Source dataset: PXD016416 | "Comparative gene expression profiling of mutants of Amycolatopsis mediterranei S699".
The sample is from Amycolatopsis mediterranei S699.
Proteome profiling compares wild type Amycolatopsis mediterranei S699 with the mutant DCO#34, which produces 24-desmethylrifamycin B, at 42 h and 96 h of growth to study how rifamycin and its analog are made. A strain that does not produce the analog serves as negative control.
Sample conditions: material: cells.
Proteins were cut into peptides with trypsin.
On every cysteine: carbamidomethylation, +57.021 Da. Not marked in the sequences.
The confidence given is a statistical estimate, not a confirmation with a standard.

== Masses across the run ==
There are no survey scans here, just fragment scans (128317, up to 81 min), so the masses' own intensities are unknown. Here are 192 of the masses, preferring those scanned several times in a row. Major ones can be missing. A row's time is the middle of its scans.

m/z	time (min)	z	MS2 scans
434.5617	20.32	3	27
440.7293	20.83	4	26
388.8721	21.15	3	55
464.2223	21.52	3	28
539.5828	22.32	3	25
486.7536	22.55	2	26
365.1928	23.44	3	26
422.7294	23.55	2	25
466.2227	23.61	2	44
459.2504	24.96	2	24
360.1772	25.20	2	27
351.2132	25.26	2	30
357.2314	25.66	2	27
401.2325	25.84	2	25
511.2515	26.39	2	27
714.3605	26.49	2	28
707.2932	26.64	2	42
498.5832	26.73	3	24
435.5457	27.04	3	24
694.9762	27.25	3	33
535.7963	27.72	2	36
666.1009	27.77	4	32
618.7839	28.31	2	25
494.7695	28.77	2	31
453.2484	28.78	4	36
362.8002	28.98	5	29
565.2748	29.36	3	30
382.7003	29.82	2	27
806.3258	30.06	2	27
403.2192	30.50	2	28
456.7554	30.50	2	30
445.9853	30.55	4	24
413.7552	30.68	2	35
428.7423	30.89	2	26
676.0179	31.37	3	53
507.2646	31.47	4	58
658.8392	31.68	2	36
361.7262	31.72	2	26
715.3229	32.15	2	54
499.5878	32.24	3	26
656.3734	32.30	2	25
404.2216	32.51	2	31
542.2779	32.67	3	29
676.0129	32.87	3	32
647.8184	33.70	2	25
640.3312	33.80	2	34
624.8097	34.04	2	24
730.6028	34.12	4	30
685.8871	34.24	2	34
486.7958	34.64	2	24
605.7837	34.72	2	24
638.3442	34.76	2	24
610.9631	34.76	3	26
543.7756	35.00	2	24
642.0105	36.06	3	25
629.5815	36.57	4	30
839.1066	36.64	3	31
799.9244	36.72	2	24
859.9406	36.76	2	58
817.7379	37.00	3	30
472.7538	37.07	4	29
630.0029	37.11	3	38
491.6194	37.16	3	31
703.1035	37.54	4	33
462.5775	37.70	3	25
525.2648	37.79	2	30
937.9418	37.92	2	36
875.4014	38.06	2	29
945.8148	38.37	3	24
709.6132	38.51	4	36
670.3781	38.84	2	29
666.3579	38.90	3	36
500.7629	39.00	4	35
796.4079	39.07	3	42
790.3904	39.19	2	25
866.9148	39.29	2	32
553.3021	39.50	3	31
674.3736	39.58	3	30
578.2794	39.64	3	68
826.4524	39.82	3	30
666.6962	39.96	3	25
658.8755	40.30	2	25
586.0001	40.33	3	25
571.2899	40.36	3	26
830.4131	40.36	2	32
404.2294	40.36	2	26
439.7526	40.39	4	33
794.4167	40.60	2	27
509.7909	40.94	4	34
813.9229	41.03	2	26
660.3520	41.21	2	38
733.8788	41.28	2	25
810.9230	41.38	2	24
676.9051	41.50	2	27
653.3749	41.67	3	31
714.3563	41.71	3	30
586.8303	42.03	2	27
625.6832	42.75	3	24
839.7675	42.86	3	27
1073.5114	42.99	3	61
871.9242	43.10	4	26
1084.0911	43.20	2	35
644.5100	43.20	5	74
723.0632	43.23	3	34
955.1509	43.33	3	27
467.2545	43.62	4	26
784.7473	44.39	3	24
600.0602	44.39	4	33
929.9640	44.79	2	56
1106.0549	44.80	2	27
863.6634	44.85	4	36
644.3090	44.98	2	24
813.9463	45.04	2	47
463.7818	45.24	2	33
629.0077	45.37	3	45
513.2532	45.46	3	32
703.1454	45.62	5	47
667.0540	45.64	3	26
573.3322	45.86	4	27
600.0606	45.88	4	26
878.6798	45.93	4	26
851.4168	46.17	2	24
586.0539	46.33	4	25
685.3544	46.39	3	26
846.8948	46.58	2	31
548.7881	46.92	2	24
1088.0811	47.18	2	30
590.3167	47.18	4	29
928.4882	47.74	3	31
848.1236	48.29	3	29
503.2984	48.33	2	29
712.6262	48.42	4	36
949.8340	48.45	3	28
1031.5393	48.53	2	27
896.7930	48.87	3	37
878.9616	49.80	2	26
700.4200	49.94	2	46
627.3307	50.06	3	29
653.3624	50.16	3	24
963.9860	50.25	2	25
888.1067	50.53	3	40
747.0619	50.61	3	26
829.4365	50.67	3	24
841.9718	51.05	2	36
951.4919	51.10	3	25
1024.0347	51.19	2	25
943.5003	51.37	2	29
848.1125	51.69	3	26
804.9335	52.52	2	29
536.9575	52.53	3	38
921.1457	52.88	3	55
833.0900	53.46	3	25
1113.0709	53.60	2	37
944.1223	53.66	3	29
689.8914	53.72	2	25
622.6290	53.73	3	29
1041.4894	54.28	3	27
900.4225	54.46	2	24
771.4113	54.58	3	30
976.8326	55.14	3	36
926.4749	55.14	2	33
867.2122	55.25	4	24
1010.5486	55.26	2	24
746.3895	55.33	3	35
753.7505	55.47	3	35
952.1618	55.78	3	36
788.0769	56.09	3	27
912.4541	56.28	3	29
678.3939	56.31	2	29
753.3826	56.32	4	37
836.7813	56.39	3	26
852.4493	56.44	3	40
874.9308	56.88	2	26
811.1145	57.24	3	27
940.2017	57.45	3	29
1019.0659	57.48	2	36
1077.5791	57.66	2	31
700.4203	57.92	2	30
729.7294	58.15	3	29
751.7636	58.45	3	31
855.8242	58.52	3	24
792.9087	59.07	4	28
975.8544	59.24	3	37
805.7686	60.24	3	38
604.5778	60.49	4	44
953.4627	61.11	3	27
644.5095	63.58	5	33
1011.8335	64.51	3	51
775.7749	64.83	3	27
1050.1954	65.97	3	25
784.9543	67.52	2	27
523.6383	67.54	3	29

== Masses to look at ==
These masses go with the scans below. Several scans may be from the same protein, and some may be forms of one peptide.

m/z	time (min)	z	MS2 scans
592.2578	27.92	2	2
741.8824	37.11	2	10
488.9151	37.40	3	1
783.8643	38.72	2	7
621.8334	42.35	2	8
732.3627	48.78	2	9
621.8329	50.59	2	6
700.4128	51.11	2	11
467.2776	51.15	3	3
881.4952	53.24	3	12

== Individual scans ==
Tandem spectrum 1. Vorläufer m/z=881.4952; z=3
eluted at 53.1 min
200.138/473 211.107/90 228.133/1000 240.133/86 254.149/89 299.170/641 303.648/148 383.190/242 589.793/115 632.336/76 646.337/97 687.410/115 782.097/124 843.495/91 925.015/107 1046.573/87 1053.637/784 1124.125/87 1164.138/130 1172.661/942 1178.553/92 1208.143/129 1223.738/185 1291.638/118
Labelled peaks:
ion	m/z
y7	687.410
y9	843.495
y11	1053.637
y13	1223.738
y20^2	925.015
y24^2	1124.125
y25^2	1172.661
y25^3	782.097
b2	228.133
b3	299.170
y25-NH3^2	1164.138
b2-NH3	211.107
a2	200.138
internal PGV	254.149
internal PGVE	383.190
Putative IDs:
* NLAPGVEISSGSLGHGLPLGVGTALGLR (90%)

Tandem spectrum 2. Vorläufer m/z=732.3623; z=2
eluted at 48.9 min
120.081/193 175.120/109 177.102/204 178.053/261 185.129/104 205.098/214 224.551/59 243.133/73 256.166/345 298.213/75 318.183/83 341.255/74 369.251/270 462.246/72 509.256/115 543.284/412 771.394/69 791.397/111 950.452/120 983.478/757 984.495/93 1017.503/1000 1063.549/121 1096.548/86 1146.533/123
Labelled peaks:
ion	m/z
y1	175.120
y3	462.246
y6	791.397
y8	1017.503
y8^2	509.256
y9	1146.533
b2	205.098
b3	318.183
a2	177.102
internal IE	243.133
imm F	120.081
Putative IDs:
* GFIEPETLDTWR (99%)

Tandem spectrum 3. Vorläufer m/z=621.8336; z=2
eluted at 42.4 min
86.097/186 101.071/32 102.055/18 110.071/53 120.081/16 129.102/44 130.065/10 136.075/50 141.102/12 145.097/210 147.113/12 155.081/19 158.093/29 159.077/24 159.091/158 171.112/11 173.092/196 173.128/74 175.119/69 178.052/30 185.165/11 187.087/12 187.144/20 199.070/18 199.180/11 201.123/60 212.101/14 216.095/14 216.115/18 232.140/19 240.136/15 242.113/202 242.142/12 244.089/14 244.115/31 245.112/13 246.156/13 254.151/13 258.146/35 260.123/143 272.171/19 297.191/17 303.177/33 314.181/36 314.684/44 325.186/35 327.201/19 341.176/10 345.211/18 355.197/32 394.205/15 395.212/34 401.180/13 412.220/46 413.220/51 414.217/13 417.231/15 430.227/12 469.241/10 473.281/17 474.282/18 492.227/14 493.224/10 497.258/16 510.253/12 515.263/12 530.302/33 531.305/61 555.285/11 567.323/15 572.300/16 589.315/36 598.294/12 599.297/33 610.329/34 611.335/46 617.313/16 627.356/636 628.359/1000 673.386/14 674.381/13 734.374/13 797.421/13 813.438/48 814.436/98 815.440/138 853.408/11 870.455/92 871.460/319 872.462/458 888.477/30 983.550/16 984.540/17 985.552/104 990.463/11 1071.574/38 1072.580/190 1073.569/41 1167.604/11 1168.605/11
Labelled peaks:
ion	m/z
y1	175.119
y2	232.140
y3	303.177
y5	473.281
y6	530.302
y7	627.356
y7^2	314.181
y8	813.438
y9	870.455
y10	983.550
b2	173.092
b3	260.123
b5	430.227
y1-NH3	158.093
y7-NH3	610.329
b2-H2O	155.081
b3-H2O	242.113
b4-H2O	355.197
b5-H2O	412.220
b6-H2O	598.294
a2	145.097
internal PGG	212.101
internal SLG-H2O	240.136
internal SLG	258.146
internal PGGI	325.186
imm L/I	86.097
imm W	159.091
Putative IDs:
* TASLGWPGGIAGR (99%)

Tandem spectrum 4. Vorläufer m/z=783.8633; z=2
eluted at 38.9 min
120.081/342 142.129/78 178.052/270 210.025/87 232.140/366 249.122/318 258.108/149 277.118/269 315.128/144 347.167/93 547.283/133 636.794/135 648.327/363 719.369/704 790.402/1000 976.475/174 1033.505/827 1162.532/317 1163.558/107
Labelled peaks:
ion	m/z
y2	232.140
y3	347.167
y5	547.283
y6	648.327
y7	719.369
y8	790.402
y9	976.475
y10	1033.505
y11	1162.532
b2	277.118
y12-H2O^2	636.794
a2	249.122
internal EQ	258.108
internal QEG	315.128
imm F	120.081
Putative IDs:
* FEQEGWAATTVDGR (99%)

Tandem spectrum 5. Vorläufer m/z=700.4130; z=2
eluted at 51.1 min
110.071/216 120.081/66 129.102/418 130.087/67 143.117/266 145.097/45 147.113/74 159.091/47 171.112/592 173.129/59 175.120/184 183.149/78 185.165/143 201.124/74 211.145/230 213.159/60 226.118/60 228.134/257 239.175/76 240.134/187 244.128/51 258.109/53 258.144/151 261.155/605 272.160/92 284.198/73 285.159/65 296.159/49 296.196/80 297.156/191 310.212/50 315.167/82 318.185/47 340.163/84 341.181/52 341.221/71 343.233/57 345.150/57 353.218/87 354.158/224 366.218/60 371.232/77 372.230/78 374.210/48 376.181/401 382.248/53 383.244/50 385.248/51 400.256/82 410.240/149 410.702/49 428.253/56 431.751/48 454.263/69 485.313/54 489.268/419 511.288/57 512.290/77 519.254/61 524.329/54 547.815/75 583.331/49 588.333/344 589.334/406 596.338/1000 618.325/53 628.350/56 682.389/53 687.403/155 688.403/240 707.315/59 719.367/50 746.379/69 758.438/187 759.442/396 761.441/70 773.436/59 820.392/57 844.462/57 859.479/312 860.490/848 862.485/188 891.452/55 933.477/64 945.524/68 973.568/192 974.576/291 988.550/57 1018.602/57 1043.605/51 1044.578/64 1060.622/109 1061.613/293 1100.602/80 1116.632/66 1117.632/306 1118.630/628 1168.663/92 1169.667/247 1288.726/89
Labelled peaks:
ion	m/z
y1	147.113
y2	261.155
y3	376.181
y4	489.268
y5	588.333
y6	687.403
y7	758.438
y8	859.479
y11	1116.632
b2	171.112
b3	284.198
b4	341.221
b5	428.253
y1-H2O	129.102
y1-NH3	130.087
y2-NH3	244.128
b5-H2O	410.240
a2	143.117
a5	400.256
internal GLG	228.134
internal LGS-H2O	240.134
internal LGS	258.144
internal TAV	272.160
internal GLGS	315.167
Putative IDs:
* LGLGSLTAVVIDNK (99%)
Another precursor seems to contribute: HTTETHLIPLVLQVATGDR, 3+, precursor 701.05. Ions: y1 175.120, b3 340.163, y5 519.254, b6 707.315, y7 746.379, b7 820.392, b8 933.477, y11 1168.663

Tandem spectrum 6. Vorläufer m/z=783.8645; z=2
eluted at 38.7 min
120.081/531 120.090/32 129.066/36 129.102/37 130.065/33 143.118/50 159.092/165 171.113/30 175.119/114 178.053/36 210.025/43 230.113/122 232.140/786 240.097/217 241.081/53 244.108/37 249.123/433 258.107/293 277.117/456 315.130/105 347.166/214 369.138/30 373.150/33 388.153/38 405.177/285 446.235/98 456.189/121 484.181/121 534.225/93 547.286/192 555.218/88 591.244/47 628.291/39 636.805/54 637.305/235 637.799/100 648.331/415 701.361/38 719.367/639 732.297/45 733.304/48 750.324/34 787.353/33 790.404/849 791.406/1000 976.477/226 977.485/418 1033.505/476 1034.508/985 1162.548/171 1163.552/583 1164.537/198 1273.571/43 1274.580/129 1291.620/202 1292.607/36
Same precursor as scan 4 and at about the same time. The peaks in common include scan 4's y3, y5, y6, y7, y8, y9, y10 and y11.
Labelled peaks:
ion	m/z
y1	175.119
y2	232.140
y3	347.166
y4	446.235
y5	547.286
y6	648.331
y7	719.367
y8	790.404
y9	976.477
y10	1033.505
y11	1162.548
b2	277.117
b3	405.177
b4	534.225
b5	591.244
y7-H2O	701.361
y12-NH3	1273.571
y12-H2O^2	636.805
b3-NH3	388.153
a2	249.123
internal EQ-CO	230.113
internal EQ-H2O	240.097
internal GW	244.108
internal EQ	258.107
internal QEG	315.130
internal EGW	373.150
imm F	120.081
imm W	159.092
Putative IDs:
* FEQEGWAATTVDGR (99%)

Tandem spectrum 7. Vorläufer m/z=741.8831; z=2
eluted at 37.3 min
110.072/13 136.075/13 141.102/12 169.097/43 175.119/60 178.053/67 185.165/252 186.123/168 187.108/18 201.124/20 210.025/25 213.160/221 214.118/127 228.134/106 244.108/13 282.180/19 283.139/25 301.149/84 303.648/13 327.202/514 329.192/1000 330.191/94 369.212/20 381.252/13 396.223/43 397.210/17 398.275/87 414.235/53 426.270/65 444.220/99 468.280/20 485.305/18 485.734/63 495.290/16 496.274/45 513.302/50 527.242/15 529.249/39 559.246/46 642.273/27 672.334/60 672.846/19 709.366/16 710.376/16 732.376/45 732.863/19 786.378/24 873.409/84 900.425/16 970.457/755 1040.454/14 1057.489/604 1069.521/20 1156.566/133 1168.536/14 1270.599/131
Labelled peaks:
ion	m/z
y1	175.119
y3	329.192
y4	444.220
y5	559.246
y6	672.334
y7	786.378
y8	873.409
y9	970.457
y9^2	485.734
y10	1057.489
y10^2	529.249
y11	1156.566
y12	1270.599
b2	213.160
b3	327.202
b4	426.270
b5	513.302
y10-NH3	1040.454
b5-H2O	495.290
b5-NH3	496.274
a2	185.165
a4	398.275
a5	485.305
internal VS-H2O	169.097
internal NV-CO	186.123
internal VS	187.108
internal NV	214.118
internal LN	228.134
internal NVS-H2O	283.139
internal NVS	301.149
internal LNVS	414.235
internal PSNID	527.242
internal PSNIDD	642.273
Putative IDs:
* VLNVSPSNIDDPGR (99%)

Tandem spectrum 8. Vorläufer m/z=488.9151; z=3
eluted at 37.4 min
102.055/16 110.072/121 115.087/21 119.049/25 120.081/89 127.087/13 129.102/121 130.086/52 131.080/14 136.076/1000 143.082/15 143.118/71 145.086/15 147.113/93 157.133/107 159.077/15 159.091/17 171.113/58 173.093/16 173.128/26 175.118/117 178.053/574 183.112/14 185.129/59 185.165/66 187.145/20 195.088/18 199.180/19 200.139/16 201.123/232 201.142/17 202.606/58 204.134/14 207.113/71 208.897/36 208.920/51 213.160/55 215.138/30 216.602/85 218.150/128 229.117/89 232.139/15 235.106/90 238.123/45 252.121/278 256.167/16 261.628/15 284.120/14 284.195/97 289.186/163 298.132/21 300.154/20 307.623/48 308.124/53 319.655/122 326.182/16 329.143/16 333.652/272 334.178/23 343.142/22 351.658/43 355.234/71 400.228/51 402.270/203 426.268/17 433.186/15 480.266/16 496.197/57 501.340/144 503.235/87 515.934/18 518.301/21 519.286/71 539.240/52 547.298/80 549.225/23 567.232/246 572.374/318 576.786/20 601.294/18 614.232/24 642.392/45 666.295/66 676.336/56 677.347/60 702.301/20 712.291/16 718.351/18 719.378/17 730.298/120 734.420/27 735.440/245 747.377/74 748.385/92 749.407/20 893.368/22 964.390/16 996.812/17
Labelled peaks:
ion	m/z
y1	147.113
y2	218.150
y3	289.186
y4	402.270
y5	501.340
y6	572.374
y7	735.440
b2	195.088
b5	496.197
b6	567.232
b6^2	284.120
b7	730.298
b8	893.368
b9	964.390
y1-H2O	129.102
y1-NH3	130.086
y2-H2O	200.139
y2-NH3	201.123
b6-CH4SO	503.235
b6-H2O	549.225
b7-CH4SO	666.295
b7-H2O	712.291
a6	539.240
a7	702.301
internal AA-CO	115.087
internal AA	143.082
internal AV-CO	143.118
internal LA-CO	157.133
internal AV	171.113
internal LA	185.129
internal VL-CO	185.165
internal AY-CO	207.113
internal VL	213.160
internal AY	235.106
internal LAA	256.167
internal AVL	284.195
internal YAV	334.178
internal AVLA	355.234
imm H	110.072
imm Y	136.076
Putative IDs:
* GHGPM[Oxidation]AYYAVLAAK (99%)

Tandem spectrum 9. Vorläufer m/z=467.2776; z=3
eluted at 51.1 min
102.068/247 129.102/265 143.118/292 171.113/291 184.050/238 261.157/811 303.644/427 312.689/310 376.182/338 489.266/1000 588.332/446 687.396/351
The same neutral mass as scan 5, at another charge and at about the same time. The peaks in common include that scan's b2, y2, y3, y4, y5 and y6.
Labelled peaks:
ion	m/z
y2	261.157
y3	376.182
y4	489.266
y5	588.332
y6	687.396
b2	171.113
y1-H2O	129.102
a2	143.118
Putative IDs:
* LGLGSLTAVVIDNK (90%)

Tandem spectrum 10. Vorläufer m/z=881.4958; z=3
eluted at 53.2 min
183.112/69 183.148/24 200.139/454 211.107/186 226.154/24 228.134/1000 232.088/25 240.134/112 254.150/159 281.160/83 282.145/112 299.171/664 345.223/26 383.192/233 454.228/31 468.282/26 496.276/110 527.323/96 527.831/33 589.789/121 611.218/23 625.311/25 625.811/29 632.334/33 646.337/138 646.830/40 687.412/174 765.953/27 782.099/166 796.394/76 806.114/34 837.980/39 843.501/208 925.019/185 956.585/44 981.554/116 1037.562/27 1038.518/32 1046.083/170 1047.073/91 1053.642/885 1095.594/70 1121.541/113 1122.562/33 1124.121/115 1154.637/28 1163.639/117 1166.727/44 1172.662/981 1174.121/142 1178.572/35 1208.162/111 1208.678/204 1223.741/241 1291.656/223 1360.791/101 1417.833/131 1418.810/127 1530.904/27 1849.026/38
Same precursor as scan 1 and at about the same time. Recurring here: scan 1's y7, y9, y11, y13, y20^2, y24^2, y25^2 and y25^3.
Labelled peaks:
ion	m/z
y3	345.223
y7	687.412
y9	843.501
y10	956.585
y11	1053.642
y11^2	527.323
y12	1166.727
y13	1223.741
y14	1360.791
y15	1417.833
y16	1530.904
y16^2	765.953
y18^2	837.980
y20	1849.026
y20^2	925.019
y21^2	981.554
y22^2	1046.083
y24^2	1124.121
y25^2	1172.662
y25^3	782.099
y26^2	1208.162
b2	228.134
b3	299.171
y22-NH3^2	1037.562
y25-H2O^2	1163.639
b2-NH3	211.107
b3-H2O	281.160
b3-NH3	282.145
a2	200.139
internal PGV	254.150
internal PGVE	383.192
internal PGVEI	496.276
Putative IDs:
* NLAPGVEISSGSLGHGLPLGVGTALGLR (99%)

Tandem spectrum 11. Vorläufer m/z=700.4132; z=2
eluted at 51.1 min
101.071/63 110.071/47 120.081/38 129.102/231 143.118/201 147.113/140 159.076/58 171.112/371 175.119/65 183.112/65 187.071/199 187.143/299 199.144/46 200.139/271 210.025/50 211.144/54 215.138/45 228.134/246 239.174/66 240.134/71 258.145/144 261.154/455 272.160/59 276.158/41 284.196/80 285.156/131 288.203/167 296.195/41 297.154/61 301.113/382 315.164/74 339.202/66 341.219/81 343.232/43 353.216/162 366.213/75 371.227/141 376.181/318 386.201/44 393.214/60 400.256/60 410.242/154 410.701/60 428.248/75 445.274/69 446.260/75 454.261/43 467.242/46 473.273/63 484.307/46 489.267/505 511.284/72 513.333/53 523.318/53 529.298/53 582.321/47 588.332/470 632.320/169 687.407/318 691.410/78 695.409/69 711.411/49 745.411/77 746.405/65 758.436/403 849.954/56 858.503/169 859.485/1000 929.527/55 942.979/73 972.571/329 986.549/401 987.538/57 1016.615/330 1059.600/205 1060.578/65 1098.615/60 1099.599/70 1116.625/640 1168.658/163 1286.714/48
Same precursor as scan 5 and at about the same time. Recurring here: that scan's y2, y3, y4, y5, y6, y7, y8 and y11.
Labelled peaks:
ion	m/z
y1	147.113
y2	261.154
y3	376.181
y4	489.267
y5	588.332
y6	687.407
y7	758.436
y8	859.485
y9	972.571
y10	1059.600
y11	1116.625
y13	1286.714
b2	171.112
b3	284.196
b4	341.219
b5	428.248
y1-H2O	129.102
y11-H2O	1098.615
y11-NH3	1099.599
b5-H2O	410.242
b6-H2O	523.318
b8-H2O	695.409
a2	143.118
a5	400.256
prec-H2O^2	691.410
internal LT-CO	187.143
internal VV	199.144
internal LT	215.138
internal GLG	228.134
internal LGS-H2O	240.134
internal LGS	258.145
internal TAV	272.160
internal GLGS	315.164
internal LGSL	371.227
Putative IDs:
* LGLGSLTAVVIDNK (99%)
Another precursor seems to contribute: DANIGALLGEAVEK, 2+, precursor 700.37. Ions: b2 187.071, b3 301.113, y4 446.260, y6 632.320, y7 745.411, y9 929.527, y10 986.549

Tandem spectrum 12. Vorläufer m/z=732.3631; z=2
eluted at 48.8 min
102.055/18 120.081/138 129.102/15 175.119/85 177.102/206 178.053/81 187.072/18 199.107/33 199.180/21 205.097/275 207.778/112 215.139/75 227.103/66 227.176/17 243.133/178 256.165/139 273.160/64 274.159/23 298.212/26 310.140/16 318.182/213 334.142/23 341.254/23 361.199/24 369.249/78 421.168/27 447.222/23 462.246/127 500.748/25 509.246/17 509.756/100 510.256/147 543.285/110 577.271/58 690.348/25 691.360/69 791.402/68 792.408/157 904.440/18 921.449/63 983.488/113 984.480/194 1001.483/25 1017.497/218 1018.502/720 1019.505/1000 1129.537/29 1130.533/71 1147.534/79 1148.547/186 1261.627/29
Same precursor as scan 2 and at about the same time. Recurring here: that scan's b2, b3, y1, y3, y6, y8 and y8^2.
Labelled peaks:
ion	m/z
y1	175.119
y2	361.199
y3	462.246
y4	577.271
y5	690.348
y6	791.402
y8	1017.497
y8^2	509.246
b2	205.097
b3	318.182
b4	447.222
y8-NH3^2	500.748
y9-NH3	1129.537
b9-H2O	984.480
a2	177.102
imm E	102.055
imm F	120.081
Putative IDs:
* GFIEPETLDTWR (99%)

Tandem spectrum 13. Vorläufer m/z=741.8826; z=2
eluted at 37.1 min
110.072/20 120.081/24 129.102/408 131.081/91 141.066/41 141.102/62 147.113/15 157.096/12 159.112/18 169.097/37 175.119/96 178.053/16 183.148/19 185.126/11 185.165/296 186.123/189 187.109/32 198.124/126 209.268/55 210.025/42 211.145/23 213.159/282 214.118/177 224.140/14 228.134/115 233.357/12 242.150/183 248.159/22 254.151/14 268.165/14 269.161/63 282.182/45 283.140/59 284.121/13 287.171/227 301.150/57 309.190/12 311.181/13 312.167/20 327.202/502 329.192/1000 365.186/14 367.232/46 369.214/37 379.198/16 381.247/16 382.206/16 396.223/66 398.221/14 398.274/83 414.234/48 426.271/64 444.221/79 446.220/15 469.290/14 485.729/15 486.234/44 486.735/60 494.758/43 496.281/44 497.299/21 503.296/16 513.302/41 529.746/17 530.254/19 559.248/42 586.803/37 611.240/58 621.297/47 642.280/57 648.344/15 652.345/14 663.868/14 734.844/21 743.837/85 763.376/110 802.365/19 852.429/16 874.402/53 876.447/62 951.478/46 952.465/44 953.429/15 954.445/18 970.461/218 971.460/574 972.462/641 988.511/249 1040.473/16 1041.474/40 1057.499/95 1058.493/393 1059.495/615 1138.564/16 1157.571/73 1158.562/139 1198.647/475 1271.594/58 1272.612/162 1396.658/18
Same precursor as scan 7 and at about the same time. Shared peaks include scan 7's b5, y1, y3, y4, y5, y9, y9^2 and y10.
Labelled peaks:
ion	m/z
y1	175.119
y3	329.192
y4	444.221
y5	559.248
y9	970.461
y9^2	485.729
y10	1057.499
b2	213.159
b3	327.202
b4	426.271
b5	513.302
y3-H2O	311.181
y3-NH3	312.167
y9-NH3	953.429
y10-NH3	1040.473
b3-H2O	309.190
b5-NH3	496.281
a2	185.165
a4	398.274
internal NVS-H2O	283.140
internal NVS	301.150
internal LNVS	414.234
Putative IDs:
* VLNVSPSNIDDPGR (99%)

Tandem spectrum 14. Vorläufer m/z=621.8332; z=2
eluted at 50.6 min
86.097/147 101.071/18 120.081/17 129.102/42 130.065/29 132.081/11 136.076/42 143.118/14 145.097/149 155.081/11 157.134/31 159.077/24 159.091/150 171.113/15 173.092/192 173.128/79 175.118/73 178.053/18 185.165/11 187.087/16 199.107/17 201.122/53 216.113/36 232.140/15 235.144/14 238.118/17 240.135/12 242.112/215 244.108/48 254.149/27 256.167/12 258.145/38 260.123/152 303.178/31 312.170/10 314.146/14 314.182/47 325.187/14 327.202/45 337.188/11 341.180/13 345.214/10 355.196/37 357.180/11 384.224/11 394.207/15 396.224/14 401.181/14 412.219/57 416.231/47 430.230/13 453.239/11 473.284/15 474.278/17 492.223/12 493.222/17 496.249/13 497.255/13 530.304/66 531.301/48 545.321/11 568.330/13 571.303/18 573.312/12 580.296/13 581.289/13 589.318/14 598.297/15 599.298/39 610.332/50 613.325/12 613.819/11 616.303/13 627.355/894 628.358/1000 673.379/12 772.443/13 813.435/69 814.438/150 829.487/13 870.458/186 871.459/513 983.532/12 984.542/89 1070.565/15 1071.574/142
Same precursor as scan 3, but 8 min later. The peaks in common include scan 3's y3, y5, y6, y7, y7^2, y8, y9 and y10.
Labelled peaks:
ion	m/z
y1	175.118
y2	232.140
y3	303.178
y5	473.284
y6	530.304
y7	627.355
y7^2	314.182
y8	813.435
y9	870.458
y10	983.532
y11	1070.565
y12^2	571.303
b2	173.092
b3	260.123
b5	430.230
b6	616.303
y7-NH3	610.332
b2-H2O	155.081
b3-H2O	242.112
b4-H2O	355.196
b5-H2O	412.219
b6-H2O	598.297
a2	145.097
prec-NH3^2	613.325
internal LG-CO	143.118
internal AS	159.077
internal LG	171.113
internal SL-CO	173.128
internal SL	201.122
internal GW-CO	216.113
internal SLG-H2O	240.135
internal GW	244.108
internal SLG	258.145
internal PGGI	325.187
internal PGGIA	396.224
imm L/I	86.097
imm W	159.091
Putative IDs:
* TASLGWPGGIAGR (99%)

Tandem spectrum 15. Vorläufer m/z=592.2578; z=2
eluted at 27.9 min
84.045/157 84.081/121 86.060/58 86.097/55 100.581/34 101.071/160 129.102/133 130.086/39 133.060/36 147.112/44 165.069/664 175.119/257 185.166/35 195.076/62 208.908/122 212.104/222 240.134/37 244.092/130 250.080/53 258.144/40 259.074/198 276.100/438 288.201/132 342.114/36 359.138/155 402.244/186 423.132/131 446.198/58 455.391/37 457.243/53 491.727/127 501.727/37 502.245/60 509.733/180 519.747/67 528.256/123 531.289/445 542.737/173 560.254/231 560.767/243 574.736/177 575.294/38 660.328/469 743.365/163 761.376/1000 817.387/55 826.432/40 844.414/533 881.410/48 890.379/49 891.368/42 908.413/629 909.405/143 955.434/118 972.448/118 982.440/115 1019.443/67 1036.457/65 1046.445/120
Labelled peaks:
ion	m/z
y1	175.119
y2	288.201
y3	402.244
y4	531.289
y5	660.328
y6	761.376
y7	908.413
y8	1036.457
b2	276.100
b3	423.132
y6-H2O	743.365
y7-CH4SO	844.414
y7-NH3^2	446.198
y8-NH3	1019.443
y8-H2O^2	509.733
b2-CH4SO	212.104
b2-NH3	259.074
b3-CH4SO	359.138
prec-CH4SO^2	560.254
internal EN	244.092
imm E-H2O	84.045
imm L/I	86.097
imm Q	101.071
Putative IDs:
* M[Oxidation]QM[Oxidation]TEENLR (99%)

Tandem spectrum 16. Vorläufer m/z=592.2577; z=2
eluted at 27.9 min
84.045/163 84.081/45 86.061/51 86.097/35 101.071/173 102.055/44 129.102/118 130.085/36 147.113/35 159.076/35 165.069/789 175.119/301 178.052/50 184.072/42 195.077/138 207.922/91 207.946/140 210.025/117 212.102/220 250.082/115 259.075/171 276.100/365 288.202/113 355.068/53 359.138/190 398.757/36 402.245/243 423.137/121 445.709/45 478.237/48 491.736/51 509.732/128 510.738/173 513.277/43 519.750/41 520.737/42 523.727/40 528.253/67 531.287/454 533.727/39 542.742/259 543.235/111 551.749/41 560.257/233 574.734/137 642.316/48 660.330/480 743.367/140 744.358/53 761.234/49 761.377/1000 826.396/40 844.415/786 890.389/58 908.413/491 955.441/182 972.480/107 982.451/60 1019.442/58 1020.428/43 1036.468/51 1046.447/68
Same precursor as scan 15 and at about the same time. Recurring here: that scan's y1, y2, y3, y4, y5, y6, y7 and y8.
Labelled peaks:
ion	m/z
y1	175.119
y2	288.202
y3	402.245
y4	531.287
y5	660.330
y6	761.377
y7	908.413
y8	1036.468
b2	276.100
b3	423.137
y4-H2O	513.277
y5-H2O	642.316
y6-H2O	743.367
y7-CH4SO	844.415
y7-H2O^2	445.709
y8-NH3	1019.442
y8-H2O^2	509.732
b2-CH4SO	212.102
b2-NH3	259.075
b3-CH4SO	359.138
prec-CH4SO^2	560.257
imm E-H2O	84.045
imm L/I	86.097
imm Q	101.071
imm E	102.055
Putative IDs:
* M[Oxidation]QM[Oxidation]TEENLR (99%)

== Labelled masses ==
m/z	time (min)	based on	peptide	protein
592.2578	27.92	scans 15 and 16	M[Oxidation]QM[Oxidation]TEENLR	Transketolase (A0A9R0NRC3)
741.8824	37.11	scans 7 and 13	VLNVSPSNIDDPGR	Transketolase (A0A9R0NRC3)
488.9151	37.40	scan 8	GHGPM[Oxidation]AYYAVLAAK	Transketolase (A0A9R0NRC3)
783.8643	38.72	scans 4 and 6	FEQEGWAATTVDGR	Transketolase (A0A9R0NRC3)
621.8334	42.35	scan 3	TASLGWPGGIAGR	Transketolase (A0A9R0NRC3)
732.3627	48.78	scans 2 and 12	GFIEPETLDTWR	Transketolase (A0A9R0NRC3)
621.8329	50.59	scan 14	TASLGWPGGIAGR	Transketolase (A0A9R0NRC3)
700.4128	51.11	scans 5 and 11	LGLGSLTAVVIDNK	Transketolase (A0A9R0NRC3)
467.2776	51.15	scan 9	LGLGSLTAVVIDNK	Transketolase (A0A9R0NRC3)
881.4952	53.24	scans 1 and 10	NLAPGVEISSGSLGHGLPLGVGTALGLR	Transketolase (A0A9R0NRC3)

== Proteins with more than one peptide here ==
- Scans 1, 2, 3, 4, 5, 6, 7, 8, 9, 10, 11, 12, 13, 14, 15 and 16: 8 peptides of Transketolase (RAM_03325, A0A9R0NRC3). These scans cover residues 1-9, 39-52, 60-85, 98-125 and 157-197 of its 230 residues.